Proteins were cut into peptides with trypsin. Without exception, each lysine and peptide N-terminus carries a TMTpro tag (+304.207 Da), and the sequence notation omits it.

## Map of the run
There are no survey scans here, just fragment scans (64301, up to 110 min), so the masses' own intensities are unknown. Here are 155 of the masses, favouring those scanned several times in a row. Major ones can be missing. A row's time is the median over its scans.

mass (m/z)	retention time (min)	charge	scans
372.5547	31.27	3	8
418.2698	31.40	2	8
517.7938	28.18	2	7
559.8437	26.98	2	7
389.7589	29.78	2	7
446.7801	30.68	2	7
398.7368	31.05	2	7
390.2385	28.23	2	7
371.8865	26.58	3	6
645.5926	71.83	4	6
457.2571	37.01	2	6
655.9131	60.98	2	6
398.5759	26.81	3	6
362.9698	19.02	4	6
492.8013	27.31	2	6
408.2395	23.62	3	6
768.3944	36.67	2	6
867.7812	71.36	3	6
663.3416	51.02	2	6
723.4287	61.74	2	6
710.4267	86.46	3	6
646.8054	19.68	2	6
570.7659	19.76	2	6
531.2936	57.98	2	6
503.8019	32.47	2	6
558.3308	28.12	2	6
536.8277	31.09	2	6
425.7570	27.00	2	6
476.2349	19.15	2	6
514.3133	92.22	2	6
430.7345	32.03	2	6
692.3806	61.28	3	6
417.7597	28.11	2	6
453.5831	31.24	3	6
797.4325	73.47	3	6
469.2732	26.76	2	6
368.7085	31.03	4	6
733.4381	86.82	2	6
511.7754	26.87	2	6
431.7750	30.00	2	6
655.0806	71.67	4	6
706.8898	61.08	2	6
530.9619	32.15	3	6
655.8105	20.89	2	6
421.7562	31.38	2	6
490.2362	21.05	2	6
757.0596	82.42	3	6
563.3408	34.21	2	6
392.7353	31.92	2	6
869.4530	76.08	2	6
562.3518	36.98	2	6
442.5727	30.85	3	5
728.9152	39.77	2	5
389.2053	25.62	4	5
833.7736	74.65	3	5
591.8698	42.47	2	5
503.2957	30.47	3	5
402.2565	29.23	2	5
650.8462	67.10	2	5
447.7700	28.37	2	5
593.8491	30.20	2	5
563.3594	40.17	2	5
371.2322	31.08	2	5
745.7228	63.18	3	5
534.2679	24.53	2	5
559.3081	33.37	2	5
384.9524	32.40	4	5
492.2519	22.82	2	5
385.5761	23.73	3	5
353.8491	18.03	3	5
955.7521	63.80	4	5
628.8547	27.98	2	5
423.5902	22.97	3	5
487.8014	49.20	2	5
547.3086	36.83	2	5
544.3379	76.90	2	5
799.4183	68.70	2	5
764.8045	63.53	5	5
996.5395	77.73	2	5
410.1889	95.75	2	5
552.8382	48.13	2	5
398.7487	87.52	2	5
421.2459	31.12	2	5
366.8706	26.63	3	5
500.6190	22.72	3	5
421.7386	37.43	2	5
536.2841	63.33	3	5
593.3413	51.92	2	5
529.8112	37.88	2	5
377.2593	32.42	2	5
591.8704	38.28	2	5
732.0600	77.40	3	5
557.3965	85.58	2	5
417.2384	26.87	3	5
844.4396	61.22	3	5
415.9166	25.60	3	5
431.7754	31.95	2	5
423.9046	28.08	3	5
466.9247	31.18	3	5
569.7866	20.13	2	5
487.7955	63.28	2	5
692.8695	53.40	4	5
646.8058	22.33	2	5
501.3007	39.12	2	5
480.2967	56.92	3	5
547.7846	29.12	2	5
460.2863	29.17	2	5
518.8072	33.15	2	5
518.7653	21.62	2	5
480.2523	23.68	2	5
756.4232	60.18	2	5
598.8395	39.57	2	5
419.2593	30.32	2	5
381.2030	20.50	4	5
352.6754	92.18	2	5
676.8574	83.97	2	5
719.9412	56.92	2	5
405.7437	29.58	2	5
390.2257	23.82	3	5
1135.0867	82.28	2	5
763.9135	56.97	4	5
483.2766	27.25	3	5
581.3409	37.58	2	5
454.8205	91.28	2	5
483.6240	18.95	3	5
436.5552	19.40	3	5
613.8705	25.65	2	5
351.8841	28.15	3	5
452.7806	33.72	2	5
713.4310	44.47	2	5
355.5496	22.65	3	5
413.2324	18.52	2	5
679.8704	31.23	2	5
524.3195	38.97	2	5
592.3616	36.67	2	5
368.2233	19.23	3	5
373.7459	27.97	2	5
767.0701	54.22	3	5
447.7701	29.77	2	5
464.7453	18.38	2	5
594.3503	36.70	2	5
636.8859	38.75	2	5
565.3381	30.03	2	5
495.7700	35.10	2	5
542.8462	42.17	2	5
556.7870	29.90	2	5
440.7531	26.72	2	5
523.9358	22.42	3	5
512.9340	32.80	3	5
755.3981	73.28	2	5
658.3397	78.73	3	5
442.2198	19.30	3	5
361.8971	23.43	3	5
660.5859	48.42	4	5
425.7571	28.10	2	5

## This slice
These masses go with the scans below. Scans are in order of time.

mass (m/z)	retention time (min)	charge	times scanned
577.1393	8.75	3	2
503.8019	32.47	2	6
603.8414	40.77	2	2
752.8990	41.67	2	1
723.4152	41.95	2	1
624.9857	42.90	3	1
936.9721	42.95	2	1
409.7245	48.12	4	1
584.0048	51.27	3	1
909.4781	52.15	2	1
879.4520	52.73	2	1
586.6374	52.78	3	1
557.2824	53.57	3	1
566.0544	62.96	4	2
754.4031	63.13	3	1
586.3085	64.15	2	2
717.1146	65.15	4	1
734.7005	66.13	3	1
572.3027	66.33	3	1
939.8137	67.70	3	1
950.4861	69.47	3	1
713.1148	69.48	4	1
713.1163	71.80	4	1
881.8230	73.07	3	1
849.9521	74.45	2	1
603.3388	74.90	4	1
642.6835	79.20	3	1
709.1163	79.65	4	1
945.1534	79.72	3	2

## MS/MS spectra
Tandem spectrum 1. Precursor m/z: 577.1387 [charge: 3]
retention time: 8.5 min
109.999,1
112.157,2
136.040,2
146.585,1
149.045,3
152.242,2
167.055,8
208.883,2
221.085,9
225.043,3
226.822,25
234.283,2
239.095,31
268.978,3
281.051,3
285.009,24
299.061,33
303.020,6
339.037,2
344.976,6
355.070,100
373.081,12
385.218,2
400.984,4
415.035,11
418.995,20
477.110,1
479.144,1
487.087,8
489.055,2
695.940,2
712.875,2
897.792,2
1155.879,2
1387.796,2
Matches: no peptide assigned

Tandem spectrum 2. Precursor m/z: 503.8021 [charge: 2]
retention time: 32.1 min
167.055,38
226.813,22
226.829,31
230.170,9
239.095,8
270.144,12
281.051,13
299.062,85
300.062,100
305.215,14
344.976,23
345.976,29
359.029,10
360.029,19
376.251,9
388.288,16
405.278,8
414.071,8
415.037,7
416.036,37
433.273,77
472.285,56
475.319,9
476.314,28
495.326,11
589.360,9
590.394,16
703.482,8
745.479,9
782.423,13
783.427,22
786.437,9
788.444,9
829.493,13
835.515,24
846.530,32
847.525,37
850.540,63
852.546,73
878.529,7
Matches: no confident match

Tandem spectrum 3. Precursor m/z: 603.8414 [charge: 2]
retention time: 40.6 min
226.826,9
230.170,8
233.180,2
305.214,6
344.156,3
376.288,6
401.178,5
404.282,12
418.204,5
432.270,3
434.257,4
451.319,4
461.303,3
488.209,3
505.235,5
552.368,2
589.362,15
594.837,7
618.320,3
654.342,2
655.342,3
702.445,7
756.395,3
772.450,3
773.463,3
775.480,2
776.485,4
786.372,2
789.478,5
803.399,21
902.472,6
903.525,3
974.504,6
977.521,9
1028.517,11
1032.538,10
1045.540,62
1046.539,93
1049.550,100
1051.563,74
Matches:
  VGQLSGGER (confident)
Assignments:
mz,ion
305.214,intact tag
344.156,y3-17
376.288,a1
401.178,y4-17
404.282,b1
418.204,y4
461.303,b2
488.209,y5-17
505.235,y5
589.362,b3
594.837,precursor-18^2+
618.320,y6
702.445,b4
772.450,b5-17
786.372,y8-17
789.478,b5
803.399,y8
903.525,b7

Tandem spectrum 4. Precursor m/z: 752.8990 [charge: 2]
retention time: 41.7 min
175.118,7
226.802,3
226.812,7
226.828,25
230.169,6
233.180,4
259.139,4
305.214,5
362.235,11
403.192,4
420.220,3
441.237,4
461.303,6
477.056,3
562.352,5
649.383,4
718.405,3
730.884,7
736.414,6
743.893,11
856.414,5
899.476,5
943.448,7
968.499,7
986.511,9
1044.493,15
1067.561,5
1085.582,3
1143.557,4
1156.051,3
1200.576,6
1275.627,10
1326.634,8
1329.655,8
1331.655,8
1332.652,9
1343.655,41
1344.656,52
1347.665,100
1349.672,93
Matches:
  GVTSSYSVSGTR (confident)
Assignments:
mz,ion
175.118,y1
259.139,y2-17
305.214,intact tag
362.235,b1
403.192,y4-17
420.220,y4
461.303,b2
562.352,b3
649.383,b4
718.405,b5-18
736.414,b5
743.893,precursor-18^2+
856.414,y8
899.476,b6
943.448,y9
968.499,b7-18
986.511,b7
1044.493,y10
1067.561,b8-18
1085.582,b8
1143.557,y11

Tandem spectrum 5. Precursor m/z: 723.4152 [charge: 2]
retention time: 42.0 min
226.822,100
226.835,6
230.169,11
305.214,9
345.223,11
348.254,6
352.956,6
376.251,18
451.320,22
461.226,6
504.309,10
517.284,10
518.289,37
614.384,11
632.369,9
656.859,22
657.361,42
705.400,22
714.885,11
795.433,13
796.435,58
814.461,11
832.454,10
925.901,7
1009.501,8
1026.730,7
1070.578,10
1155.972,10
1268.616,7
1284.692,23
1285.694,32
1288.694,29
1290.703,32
Matches:
  AQGAAEYK (confident)
Assignments:
mz,ion
305.214,intact tag
348.254,a1
376.251,b1
451.320,y1
504.309,b2
614.384,y2
632.369,b4
814.461,y4
832.454,b6
1070.578,y7

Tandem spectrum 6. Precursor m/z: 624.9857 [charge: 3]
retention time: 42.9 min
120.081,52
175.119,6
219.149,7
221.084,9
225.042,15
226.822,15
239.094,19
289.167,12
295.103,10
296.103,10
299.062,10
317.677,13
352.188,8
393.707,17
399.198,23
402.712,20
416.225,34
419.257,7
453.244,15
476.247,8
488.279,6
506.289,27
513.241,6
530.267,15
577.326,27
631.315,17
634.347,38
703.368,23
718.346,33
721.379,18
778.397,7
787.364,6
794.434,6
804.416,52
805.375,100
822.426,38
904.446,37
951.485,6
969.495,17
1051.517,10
Matches:
  NSAGSTFVSSTNPGSR (confident)
Assignments:
mz,ion
120.081,immonium F
175.119,y1
399.198,y4-17
416.225,y4
419.257,b1
488.279,b2-18
506.289,b2
513.241,y5-17
530.267,y5
577.326,b3
631.315,y6
634.347,b4
703.368,b5-18
718.346,y7
721.379,b5
787.364,y8-18
794.434,a6
804.416,b6-18
805.375,y8
822.426,b6
904.446,y9
951.485,b7-18
969.495,b7
1051.517,y10

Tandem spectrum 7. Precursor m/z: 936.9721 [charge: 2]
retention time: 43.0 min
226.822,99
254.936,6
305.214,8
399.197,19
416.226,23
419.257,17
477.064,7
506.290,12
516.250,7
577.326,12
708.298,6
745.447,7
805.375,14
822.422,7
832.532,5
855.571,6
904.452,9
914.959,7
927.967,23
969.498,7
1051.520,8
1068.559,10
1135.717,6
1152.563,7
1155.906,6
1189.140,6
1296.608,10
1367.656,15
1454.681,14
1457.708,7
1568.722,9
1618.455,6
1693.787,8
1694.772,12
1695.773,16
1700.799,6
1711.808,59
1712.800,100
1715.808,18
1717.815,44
The same neutral mass as scan 6, at another charge and at about the same time. The peaks in common include that scan's b2, b3, b6, b7, y4, y8, y9 and y10.
Matches:
  NSAGSTFVSSTNPGSR (confident)
Assignments:
mz,ion
305.214,intact tag
399.197,y4-17
416.226,y4
419.257,b1
506.290,b2
577.326,b3
805.375,y8
822.422,b6
904.452,y9
927.967,precursor-18^2+
969.498,b7
1051.520,y10
1068.559,b8
1152.563,y11
1296.608,y13
1367.656,y14
1454.681,y15
1457.708,b12

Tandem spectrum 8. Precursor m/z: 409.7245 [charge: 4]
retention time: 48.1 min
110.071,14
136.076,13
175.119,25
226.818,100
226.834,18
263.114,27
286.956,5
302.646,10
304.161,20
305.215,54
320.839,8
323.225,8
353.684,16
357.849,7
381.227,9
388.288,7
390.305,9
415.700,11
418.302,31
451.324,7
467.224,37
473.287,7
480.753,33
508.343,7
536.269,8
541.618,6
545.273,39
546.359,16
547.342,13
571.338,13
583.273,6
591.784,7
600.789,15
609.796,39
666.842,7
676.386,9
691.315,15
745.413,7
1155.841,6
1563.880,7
Matches:
  LEELRSHYER (confident)
Assignments:
mz,ion
110.071,immonium H
136.076,immonium Y
175.119,y1
302.646,y4^2+
304.161,y2
305.215,intact tag
320.839,y7^3+
390.305,a1
415.700,y6-17^2+
418.302,b1
467.224,y3
473.287,b5^2+
480.753,y7^2+
536.269,y8-18^2+
545.273,y8^2+
547.342,b2
600.789,y9-18^2+
609.796,y9^2+
676.386,b3
691.315,y5

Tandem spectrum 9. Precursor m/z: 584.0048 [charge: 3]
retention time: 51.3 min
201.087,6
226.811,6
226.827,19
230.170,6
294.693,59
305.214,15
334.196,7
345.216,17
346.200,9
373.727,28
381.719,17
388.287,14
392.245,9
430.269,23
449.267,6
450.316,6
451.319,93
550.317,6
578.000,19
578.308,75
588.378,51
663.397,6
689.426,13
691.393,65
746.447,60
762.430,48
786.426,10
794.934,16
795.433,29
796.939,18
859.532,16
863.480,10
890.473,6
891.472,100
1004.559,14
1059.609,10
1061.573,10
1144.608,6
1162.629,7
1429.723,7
Matches:
  SGEIAEIGTHK (confident)
Assignments:
mz,ion
201.087,int. AE
294.693,y2^2+
305.214,intact tag
345.216,y3^2+
373.727,y4^2+
392.245,b1
430.269,y5^2+
449.267,b2
451.319,y1
550.317,a3
578.000,precursor-18^3+
578.308,b3
588.378,y2
663.397,a4
689.426,y3
691.393,b4
746.447,y4
762.430,b5
859.532,y5
863.480,a6
891.472,b6
1004.559,b7
1059.609,y7
1061.573,b8
1144.608,b9-18
1162.629,b9

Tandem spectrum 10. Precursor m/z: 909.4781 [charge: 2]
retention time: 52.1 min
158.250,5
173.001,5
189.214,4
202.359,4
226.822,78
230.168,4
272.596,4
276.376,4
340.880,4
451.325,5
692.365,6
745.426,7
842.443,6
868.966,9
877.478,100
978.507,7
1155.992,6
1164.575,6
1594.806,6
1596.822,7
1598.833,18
Matches: none found

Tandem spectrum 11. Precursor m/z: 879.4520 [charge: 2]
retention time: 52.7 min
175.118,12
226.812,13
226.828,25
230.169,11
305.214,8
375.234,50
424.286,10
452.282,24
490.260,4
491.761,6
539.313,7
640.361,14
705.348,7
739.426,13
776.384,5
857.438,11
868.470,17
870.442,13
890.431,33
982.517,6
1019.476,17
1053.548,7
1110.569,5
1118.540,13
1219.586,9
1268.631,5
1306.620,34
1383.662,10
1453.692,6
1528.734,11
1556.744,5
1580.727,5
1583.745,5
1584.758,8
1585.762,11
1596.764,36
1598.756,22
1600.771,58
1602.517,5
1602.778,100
Matches:
  FSTVQ[Deamidated]GGAGSADTVR (confident)
Assignments:
mz,ion
175.118,y1
305.214,intact tag
375.234,y3
424.286,a1
452.282,b1
490.260,y4
539.313,b2
640.361,b3
705.348,y7
739.426,b4
776.384,y8
868.470,b5
870.442,precursor-18^2+
890.431,y10
982.517,b7
1019.476,y11
1053.548,b8
1110.569,b9
1118.540,y12
1219.586,y13
1268.631,b11
1306.620,y14
1383.662,b12

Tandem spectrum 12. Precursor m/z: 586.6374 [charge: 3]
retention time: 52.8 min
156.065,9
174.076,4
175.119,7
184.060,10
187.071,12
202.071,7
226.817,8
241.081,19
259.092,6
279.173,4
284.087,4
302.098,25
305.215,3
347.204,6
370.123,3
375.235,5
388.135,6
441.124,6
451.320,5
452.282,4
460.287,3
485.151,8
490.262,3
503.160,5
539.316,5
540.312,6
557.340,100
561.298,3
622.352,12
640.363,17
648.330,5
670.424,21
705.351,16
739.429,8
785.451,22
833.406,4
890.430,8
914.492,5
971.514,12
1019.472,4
The same neutral mass as scan 11, at another charge and at about the same time. Shared peaks include that scan's b3, b4, y1, y3, y4, y7, y10 and y11.
Matches:
  FSTVQ[Deamidated]GGAGSADTVR (confident)
Assignments:
mz,ion
175.119,y1
305.215,intact tag
375.235,y3
452.282,b1
490.262,y4
539.316,b2
561.298,y5
622.352,b3-18
640.363,b3
648.330,y6
705.351,y7
739.429,b4
833.406,y9
890.430,y10
1019.472,y11

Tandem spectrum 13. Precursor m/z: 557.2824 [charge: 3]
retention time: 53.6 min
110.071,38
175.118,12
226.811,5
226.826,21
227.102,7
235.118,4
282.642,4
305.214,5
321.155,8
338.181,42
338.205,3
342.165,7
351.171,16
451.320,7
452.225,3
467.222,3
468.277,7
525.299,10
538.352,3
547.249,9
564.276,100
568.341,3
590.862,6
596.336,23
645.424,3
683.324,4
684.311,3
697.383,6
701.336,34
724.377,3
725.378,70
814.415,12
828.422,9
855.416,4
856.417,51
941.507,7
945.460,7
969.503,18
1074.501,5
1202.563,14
Matches:
  YGAEMIHPEYR (confident)
Assignments:
mz,ion
110.071,immonium H
175.118,y1
227.102,int. PE
235.118,int. HP
282.642,y4^2+
305.214,intact tag
321.155,y2-17
338.181,y2
342.165,y5-18^2+
351.171,y5^2+
467.222,y3
468.277,b1
525.299,b2
547.249,y4-17
564.276,y4
568.341,a3
596.336,b3
683.324,y5-18
684.311,y5-17
697.383,a4
701.336,y5
725.378,b4
814.415,y6
828.422,a5
856.417,b5
941.507,a6
945.460,y7
969.503,b6
1074.501,y8
1202.563,y10

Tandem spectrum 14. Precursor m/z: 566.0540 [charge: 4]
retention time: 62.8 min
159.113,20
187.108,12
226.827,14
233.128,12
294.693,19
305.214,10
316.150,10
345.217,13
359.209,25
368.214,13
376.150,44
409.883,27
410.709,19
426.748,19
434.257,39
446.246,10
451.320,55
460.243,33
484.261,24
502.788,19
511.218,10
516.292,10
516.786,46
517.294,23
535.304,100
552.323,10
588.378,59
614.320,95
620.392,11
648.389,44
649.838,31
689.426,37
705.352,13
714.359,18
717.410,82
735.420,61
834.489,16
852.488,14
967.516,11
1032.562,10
Matches:
  ETISVEAPYDYTHK (confident)
Assignments:
mz,ion
159.113,int. SV-28
187.108,int. SV
294.693,y2^2+
305.214,intact tag
316.150,int. SVE
345.217,y3^2+
376.150,int. PYD
409.883,y7^3+
426.748,y4^2+
434.257,b1
451.320,y1
484.261,y5^2+
517.294,b2-18
535.304,b2
588.378,y2
614.320,y7^2+
620.392,a3
648.389,b3
649.838,y8^2+
689.426,y3
705.352,y9-18^2+
714.359,y9^2+
717.410,b4-18
735.420,b4
834.489,b5
852.488,y4
967.516,y5

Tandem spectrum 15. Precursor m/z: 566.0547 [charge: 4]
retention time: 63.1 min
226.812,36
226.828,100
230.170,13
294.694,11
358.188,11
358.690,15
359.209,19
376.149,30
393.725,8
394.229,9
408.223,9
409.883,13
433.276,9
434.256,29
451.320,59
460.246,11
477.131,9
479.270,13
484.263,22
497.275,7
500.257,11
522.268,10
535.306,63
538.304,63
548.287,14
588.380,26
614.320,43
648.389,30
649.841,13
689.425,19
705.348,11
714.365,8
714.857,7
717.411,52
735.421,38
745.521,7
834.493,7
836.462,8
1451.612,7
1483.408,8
Same precursor as scan 14 and at about the same time. The peaks in common include scan 14's y2, y2^2+, y3, y5^2+, y7^2+, y7^3+, y8^2+ and y9^2+.
Matches:
  ETISVEAPYDYTHK (confident)
Assignments:
mz,ion
294.694,y2^2+
376.149,int. PYD
409.883,y7^3+
434.256,b1
451.320,y1
484.263,y5^2+
535.306,b2
588.380,y2
614.320,y7^2+
648.389,b3
649.841,y8^2+
689.425,y3
705.348,y9-18^2+
714.365,y9^2+
717.411,b4-18
735.421,b4
834.493,b5

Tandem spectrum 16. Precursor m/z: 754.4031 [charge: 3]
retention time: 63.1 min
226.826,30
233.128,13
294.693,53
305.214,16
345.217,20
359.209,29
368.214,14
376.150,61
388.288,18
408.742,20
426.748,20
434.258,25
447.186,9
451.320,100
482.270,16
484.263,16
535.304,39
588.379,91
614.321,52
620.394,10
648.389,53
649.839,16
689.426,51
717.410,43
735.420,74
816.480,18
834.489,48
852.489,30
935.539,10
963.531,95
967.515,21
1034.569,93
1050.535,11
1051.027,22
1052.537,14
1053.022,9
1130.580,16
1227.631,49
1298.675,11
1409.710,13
Same neutral mass as scan 14, at another charge and at about the same time. Shared peaks include that scan's y3, y3^2+, y4, y4^2+, y5, y5^2+, y7^2+ and y8^2+.
Matches:
  ETISVEAPYDYTHK (confident)
Assignments:
mz,ion
294.693,y2^2+
305.214,intact tag
345.217,y3^2+
376.150,int. PYD
426.748,y4^2+
434.258,b1
447.186,int. APYD
451.320,y1
484.263,y5^2+
535.304,b2
588.379,y2
614.321,y7^2+
620.394,a3
648.389,b3
649.839,y8^2+
689.426,y3
717.410,b4-18
735.420,b4
816.480,b5-18
834.489,b5
852.489,y4
935.539,a6
963.531,b6
967.515,y5
1034.569,b7
1130.580,y6
1227.631,y7
1298.675,y8
1409.710,b10

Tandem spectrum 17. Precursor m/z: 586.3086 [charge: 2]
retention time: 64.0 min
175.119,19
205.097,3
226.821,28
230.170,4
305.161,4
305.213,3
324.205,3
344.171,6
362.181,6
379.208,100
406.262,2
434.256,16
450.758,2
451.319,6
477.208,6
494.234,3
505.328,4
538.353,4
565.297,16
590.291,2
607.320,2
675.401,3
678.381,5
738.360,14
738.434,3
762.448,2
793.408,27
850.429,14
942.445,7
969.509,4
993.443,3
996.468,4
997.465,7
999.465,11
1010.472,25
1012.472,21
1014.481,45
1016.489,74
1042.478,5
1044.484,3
Matches:
  EMVEGFR (fairly confident)
Assignments:
mz,ion
175.119,y1
205.097,int. GF
305.161,y2-17
305.213,intact tag
362.181,y3-17
379.208,y3
406.262,a1
434.256,b1
565.297,b2
590.291,y5-17
607.320,y5
738.360,y6
793.408,b4
850.429,b5

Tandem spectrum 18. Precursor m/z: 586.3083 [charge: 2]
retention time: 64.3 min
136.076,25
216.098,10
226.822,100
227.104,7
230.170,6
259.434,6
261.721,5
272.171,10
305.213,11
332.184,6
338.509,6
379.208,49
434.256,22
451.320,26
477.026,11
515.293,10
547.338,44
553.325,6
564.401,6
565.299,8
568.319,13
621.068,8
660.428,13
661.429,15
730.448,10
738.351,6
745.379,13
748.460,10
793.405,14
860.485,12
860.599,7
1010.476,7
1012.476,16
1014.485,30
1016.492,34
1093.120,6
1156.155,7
The same precursor as scan 17 and at about the same time. Recurring here: that scan's b1, b2, b4, y3 and y6.
Matches:
  EMVEGFR (tentative)
Assignments:
mz,ion
305.213,intact tag
379.208,y3
434.256,b1
565.299,b2
738.351,y6
793.405,b4

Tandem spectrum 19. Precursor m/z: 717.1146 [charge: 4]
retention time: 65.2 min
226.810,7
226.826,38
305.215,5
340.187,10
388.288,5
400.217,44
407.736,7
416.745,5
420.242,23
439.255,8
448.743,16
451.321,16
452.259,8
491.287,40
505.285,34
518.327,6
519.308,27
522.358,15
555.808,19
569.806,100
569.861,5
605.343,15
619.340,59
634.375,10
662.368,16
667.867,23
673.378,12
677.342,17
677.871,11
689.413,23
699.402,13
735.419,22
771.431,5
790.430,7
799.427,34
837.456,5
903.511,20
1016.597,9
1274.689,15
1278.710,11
Matches:
  LTDTPAIVSTDADEM[Oxidation]STQM[Oxidation]AK (fairly confident)
Assignments:
mz,ion
305.215,intact tag
451.321,y1
522.358,y2
634.375,b3
735.419,b4
903.511,b6
1016.597,b7

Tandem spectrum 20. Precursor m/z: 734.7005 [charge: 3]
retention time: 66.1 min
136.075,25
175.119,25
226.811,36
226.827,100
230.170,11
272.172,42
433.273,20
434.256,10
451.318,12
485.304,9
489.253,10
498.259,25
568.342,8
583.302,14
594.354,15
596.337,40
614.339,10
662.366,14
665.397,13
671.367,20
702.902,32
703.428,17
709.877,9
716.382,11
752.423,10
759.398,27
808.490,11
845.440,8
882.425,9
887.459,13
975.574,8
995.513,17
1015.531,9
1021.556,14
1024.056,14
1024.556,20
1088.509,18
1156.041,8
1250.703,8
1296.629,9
Matches:
  QYYQQVDEQGNALWR (confident)
Assignments:
mz,ion
136.075,immonium Y
175.119,y1
433.273,b1
568.342,a2
596.337,b2
716.382,y6
759.398,b3
887.459,b4
1088.509,y9

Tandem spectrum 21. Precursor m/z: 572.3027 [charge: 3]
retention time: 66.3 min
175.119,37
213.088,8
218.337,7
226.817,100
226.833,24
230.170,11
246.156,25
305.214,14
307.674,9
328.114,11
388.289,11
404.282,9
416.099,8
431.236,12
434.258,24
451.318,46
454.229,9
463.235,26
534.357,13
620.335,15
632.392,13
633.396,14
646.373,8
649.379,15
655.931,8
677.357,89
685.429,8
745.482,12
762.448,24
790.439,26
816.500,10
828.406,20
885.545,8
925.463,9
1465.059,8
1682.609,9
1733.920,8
Matches:
  EWGLPDDM[Oxidation]K (confident)
Assignments:
mz,ion
305.214,intact tag
328.114,int. PDD
431.236,y5-64^2+
434.258,b1
451.318,y1
454.229,y5-18^2+
463.235,y5^2+
534.357,y2-64
620.335,b2
649.379,y3-64
677.357,b3
762.448,a4
790.439,b4
828.406,y4
925.463,y5

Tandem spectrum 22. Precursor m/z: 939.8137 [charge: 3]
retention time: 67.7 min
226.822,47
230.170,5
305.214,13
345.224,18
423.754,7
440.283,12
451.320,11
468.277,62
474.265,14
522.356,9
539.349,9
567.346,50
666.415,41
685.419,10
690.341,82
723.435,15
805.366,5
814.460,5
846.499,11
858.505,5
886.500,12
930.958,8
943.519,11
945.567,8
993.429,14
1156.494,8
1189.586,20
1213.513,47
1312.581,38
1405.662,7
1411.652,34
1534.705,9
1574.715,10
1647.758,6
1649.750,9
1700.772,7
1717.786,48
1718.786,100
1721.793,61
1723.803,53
Matches:
  TLQQAVQSGEYSDYQEYAK selected as M+1 (leaning)
Assignments:
mz,ion
305.214,intact tag
451.320,y1
522.356,y2
685.419,y3
814.460,y4
846.499,b5
945.567,b6

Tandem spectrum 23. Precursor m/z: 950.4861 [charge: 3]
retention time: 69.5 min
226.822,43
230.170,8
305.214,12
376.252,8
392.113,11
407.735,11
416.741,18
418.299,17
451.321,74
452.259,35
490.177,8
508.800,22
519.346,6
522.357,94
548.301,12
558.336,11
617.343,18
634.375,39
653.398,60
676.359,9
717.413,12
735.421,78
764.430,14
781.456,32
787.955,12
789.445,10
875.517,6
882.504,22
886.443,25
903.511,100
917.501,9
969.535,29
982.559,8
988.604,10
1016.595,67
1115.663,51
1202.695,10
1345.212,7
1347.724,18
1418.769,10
Against scan 19, this peptide measures about 15.99 Da lighter. Recurring here: scan 19's b3, b4, b6, b7, y1 and y2.
Matches:
  LTDTPAIVSTDADEM[Oxidation]STQMAK (confident)
Assignments:
mz,ion
305.214,intact tag
392.113,int. DEM[Oxidation]
418.299,b1
451.321,y1
519.346,b2
522.357,y2
634.375,b3
653.398,y3
717.413,b4-18
735.421,b4
764.430,y4-17
781.456,y4
875.517,a6
882.504,y5
903.511,b6
969.535,y6
988.604,a7
1016.595,b7
1115.663,b8
1202.695,b9
1418.769,b11

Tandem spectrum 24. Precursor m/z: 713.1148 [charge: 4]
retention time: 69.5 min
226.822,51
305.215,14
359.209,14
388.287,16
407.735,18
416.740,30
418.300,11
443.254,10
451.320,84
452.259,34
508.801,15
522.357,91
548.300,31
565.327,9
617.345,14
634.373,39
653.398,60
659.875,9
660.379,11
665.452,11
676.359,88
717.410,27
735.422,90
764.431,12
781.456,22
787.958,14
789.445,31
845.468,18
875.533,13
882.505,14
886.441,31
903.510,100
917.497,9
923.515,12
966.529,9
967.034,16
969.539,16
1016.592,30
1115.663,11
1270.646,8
The same neutral mass as scan 23, in a different charge state and at about the same time. Recurring here: scan 23's b7, b8, y1, y2, y3, y4, y5 and y6.
Matches:
  LTDTPAIVSTDADEM[Oxidation]STQMAK (confident)
Assignments:
mz,ion
305.215,intact tag
418.300,b1
451.320,y1
522.357,y2
634.373,b3
653.398,y3
717.410,b4-18
735.422,b4
764.431,y4-17
781.456,y4
882.505,y5
903.510,b6
969.539,y6
1016.592,b7
1115.663,b8

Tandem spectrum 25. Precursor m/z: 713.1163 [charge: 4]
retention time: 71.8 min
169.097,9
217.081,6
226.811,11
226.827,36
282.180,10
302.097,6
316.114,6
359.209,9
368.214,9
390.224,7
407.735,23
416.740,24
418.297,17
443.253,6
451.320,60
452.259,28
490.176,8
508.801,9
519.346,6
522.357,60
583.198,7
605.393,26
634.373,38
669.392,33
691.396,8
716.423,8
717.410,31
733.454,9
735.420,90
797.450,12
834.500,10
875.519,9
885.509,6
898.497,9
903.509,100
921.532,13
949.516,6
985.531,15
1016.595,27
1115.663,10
The same neutral mass as scan 23, in a different charge state, but 2 min later. A modification may sit on another residue here, which would move the fragments between the two sites. Shared peaks include scan 23's b2, b3, b4, b6, b7, b8, y1 and y2.
Matches:
  LTDTPAIVSTDADEMSTQM[Oxidation]AK (confident)
Assignments:
mz,ion
169.097,int. PA
217.081,int. TD
282.180,int. PAI
302.097,int. DAD
316.114,int. ADE
418.297,b1
451.320,y1
519.346,b2
522.357,y2
605.393,y3-64
634.373,b3
669.392,y3
717.410,b4-18
733.454,y4-64
735.420,b4
797.450,y4
834.500,y5-64
875.519,a6
898.497,y5
903.509,b6
921.532,y6-64
985.531,y6
1016.595,b7
1115.663,b8

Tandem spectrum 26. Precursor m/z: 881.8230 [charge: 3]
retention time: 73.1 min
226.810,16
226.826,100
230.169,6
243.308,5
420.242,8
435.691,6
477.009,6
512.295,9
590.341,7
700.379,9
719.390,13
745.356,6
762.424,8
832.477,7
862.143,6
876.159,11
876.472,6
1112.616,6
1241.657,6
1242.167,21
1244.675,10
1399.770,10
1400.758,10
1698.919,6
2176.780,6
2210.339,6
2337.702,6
Matches:
  DGIELLGLEPENKDIHSR (fairly confident)
Assignments:
mz,ion
420.242,b1
512.295,y4
590.341,b3
700.379,y9^2+
719.390,b4
832.477,b5
876.159,precursor-17^3+
1112.616,y17^2+
1399.770,y9
1698.919,y12

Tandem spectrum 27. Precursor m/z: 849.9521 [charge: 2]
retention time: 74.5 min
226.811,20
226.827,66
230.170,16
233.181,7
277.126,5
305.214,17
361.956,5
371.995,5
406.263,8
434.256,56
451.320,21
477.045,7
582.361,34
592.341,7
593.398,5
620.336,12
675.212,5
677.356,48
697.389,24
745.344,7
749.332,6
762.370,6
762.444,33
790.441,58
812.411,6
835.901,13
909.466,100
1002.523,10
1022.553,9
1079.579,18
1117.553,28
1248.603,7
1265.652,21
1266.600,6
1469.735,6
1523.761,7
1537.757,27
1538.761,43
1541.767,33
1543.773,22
Relative to scan 21, this peptide measures about 16.00 Da lighter. The peaks in common include that scan's b1, b2, b3, b4 and y1. Moved by the same mass: that scan's y4 to 812.411, y5 to 909.466.
Matches:
  EWGLPDDMK (confident)
Assignments:
mz,ion
305.214,intact tag
406.263,a1
434.256,b1
451.320,y1
582.361,y2
592.341,a2
620.336,b2
677.356,b3
697.389,y3
762.444,a4
790.441,b4
812.411,y4
909.466,y5
1002.523,b6
1022.553,y6
1079.579,y7
1117.553,b7
1248.603,b8
1265.652,y8

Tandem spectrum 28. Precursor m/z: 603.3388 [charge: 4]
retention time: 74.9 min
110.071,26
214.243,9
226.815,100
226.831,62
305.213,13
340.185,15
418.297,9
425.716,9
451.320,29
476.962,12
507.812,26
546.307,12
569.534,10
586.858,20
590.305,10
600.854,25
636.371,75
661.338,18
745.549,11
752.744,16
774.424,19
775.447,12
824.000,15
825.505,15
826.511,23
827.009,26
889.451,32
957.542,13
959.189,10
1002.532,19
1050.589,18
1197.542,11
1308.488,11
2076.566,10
Matches:
  KYNWAHLDIAGTAWR (confident)
Assignments:
mz,ion
110.071,immonium H
305.213,intact tag
507.812,b3^2+
546.307,b8^3+
590.305,y5
600.854,b4^2+
636.371,b5^2+
661.338,y6
774.424,y7
889.451,y8
1002.532,y9

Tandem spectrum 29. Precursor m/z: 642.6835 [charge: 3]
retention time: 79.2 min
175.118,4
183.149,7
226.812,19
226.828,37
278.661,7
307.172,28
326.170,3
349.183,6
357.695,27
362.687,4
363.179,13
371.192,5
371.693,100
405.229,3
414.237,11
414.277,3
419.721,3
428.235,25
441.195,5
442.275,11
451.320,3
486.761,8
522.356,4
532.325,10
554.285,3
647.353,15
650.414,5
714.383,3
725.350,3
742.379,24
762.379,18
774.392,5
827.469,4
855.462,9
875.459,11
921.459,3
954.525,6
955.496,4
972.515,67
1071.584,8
Matches:
  HNGEIVPLDDIMLR (confident)
Assignments:
mz,ion
175.118,y1
278.661,b2^2+
307.172,b3^2+
326.170,int. PLD
362.687,b4-18^2+
363.179,b4-17^2+
371.693,b4^2+
414.277,a1
419.721,b5-17^2+
428.235,b5^2+
441.195,int. PLDD
442.275,b1
486.761,y8^2+
532.325,y4
647.353,y5
714.383,a4
725.350,b4-17
742.379,b4
762.379,y6
827.469,a5
855.462,b5
875.459,y7
954.525,b6
955.496,y8-17
972.515,y8
1071.584,y9

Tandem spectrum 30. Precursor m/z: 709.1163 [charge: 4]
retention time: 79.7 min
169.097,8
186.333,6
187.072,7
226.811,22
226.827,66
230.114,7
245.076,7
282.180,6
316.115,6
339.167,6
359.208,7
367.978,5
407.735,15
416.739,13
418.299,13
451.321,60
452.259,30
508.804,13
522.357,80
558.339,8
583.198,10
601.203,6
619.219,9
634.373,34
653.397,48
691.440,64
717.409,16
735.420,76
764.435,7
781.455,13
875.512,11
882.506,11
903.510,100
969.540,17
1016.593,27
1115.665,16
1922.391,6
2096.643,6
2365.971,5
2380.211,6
Against scan 24, the neutral mass is about 15.99 Da lighter. Recurring here: scan 24's b7, b8, y1, y2, y3, y4, y5 and y6.
Matches:
  LTDTPAIVSTDADEMSTQMAK (confident)
Assignments:
mz,ion
169.097,int. PA
187.072,int. DA
230.114,int. TQ
245.076,int. DE
282.180,int. PAI
316.115,int. ADE
418.299,b1
451.321,y1
522.357,y2
634.373,b3
653.397,y3
717.409,b4-18
735.420,b4
764.435,y4-17
781.455,y4
875.512,a6
882.506,y5
903.510,b6
969.540,y6
1016.593,b7
1115.665,b8

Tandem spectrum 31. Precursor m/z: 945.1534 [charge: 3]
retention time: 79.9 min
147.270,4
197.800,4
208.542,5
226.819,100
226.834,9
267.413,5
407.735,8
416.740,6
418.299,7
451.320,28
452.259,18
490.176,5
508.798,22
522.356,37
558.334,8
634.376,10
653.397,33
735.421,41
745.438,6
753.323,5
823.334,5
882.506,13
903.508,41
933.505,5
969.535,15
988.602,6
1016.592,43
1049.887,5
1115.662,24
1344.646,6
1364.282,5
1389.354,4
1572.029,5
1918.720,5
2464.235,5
The same neutral mass as scan 30, in a different charge state and at about the same time. The peaks in common include scan 30's b6, b7, b8, y1, y2, y3, y5 and y6.
Matches:
  LTDTPAIVSTDADEMSTQMAK (confident)
Assignments:
mz,ion
418.299,b1
451.320,y1
522.356,y2
634.376,b3
653.397,y3
735.421,b4
882.506,y5
903.508,b6
969.535,y6
988.602,a7
1016.592,b7
1115.662,b8
1344.646,y9

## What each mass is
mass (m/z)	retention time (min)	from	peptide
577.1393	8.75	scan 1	unlabelled
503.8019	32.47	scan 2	unlabelled
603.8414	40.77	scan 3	VGQLSGGER
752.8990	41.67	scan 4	GVTSSYSVSGTR
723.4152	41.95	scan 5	AQGAAEYK
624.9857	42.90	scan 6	NSAGSTFVSSTNPGSR
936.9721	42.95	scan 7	NSAGSTFVSSTNPGSR
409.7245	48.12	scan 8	LEELRSHYER
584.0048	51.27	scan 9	SGEIAEIGTHK
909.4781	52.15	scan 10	unlabelled
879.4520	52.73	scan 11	FSTVQ[Deamidated]GGAGSADTVR
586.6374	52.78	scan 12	FSTVQ[Deamidated]GGAGSADTVR
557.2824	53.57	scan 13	YGAEMIHPEYR
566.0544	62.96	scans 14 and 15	ETISVEAPYDYTHK
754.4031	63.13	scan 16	ETISVEAPYDYTHK
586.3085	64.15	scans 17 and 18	EMVEGFR
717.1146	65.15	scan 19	LTDTPAIVSTDADEM[Oxidation]STQM[Oxidation]AK
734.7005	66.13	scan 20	QYYQQVDEQGNALWR
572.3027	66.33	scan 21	EWGLPDDM[Oxidation]K
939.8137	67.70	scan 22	TLQQAVQSGEYSDYQEYAK selected as M+1 (uncertain)
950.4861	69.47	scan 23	LTDTPAIVSTDADEM[Oxidation]STQMAK
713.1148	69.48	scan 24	LTDTPAIVSTDADEM[Oxidation]STQMAK
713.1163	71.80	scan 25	LTDTPAIVSTDADEMSTQM[Oxidation]AK
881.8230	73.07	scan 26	DGIELLGLEPENKDIHSR
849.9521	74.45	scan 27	EWGLPDDMK
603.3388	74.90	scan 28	KYNWAHLDIAGTAWR
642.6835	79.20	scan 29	HNGEIVPLDDIMLR
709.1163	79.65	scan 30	LTDTPAIVSTDADEMSTQMAK
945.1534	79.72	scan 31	LTDTPAIVSTDADEMSTQMAK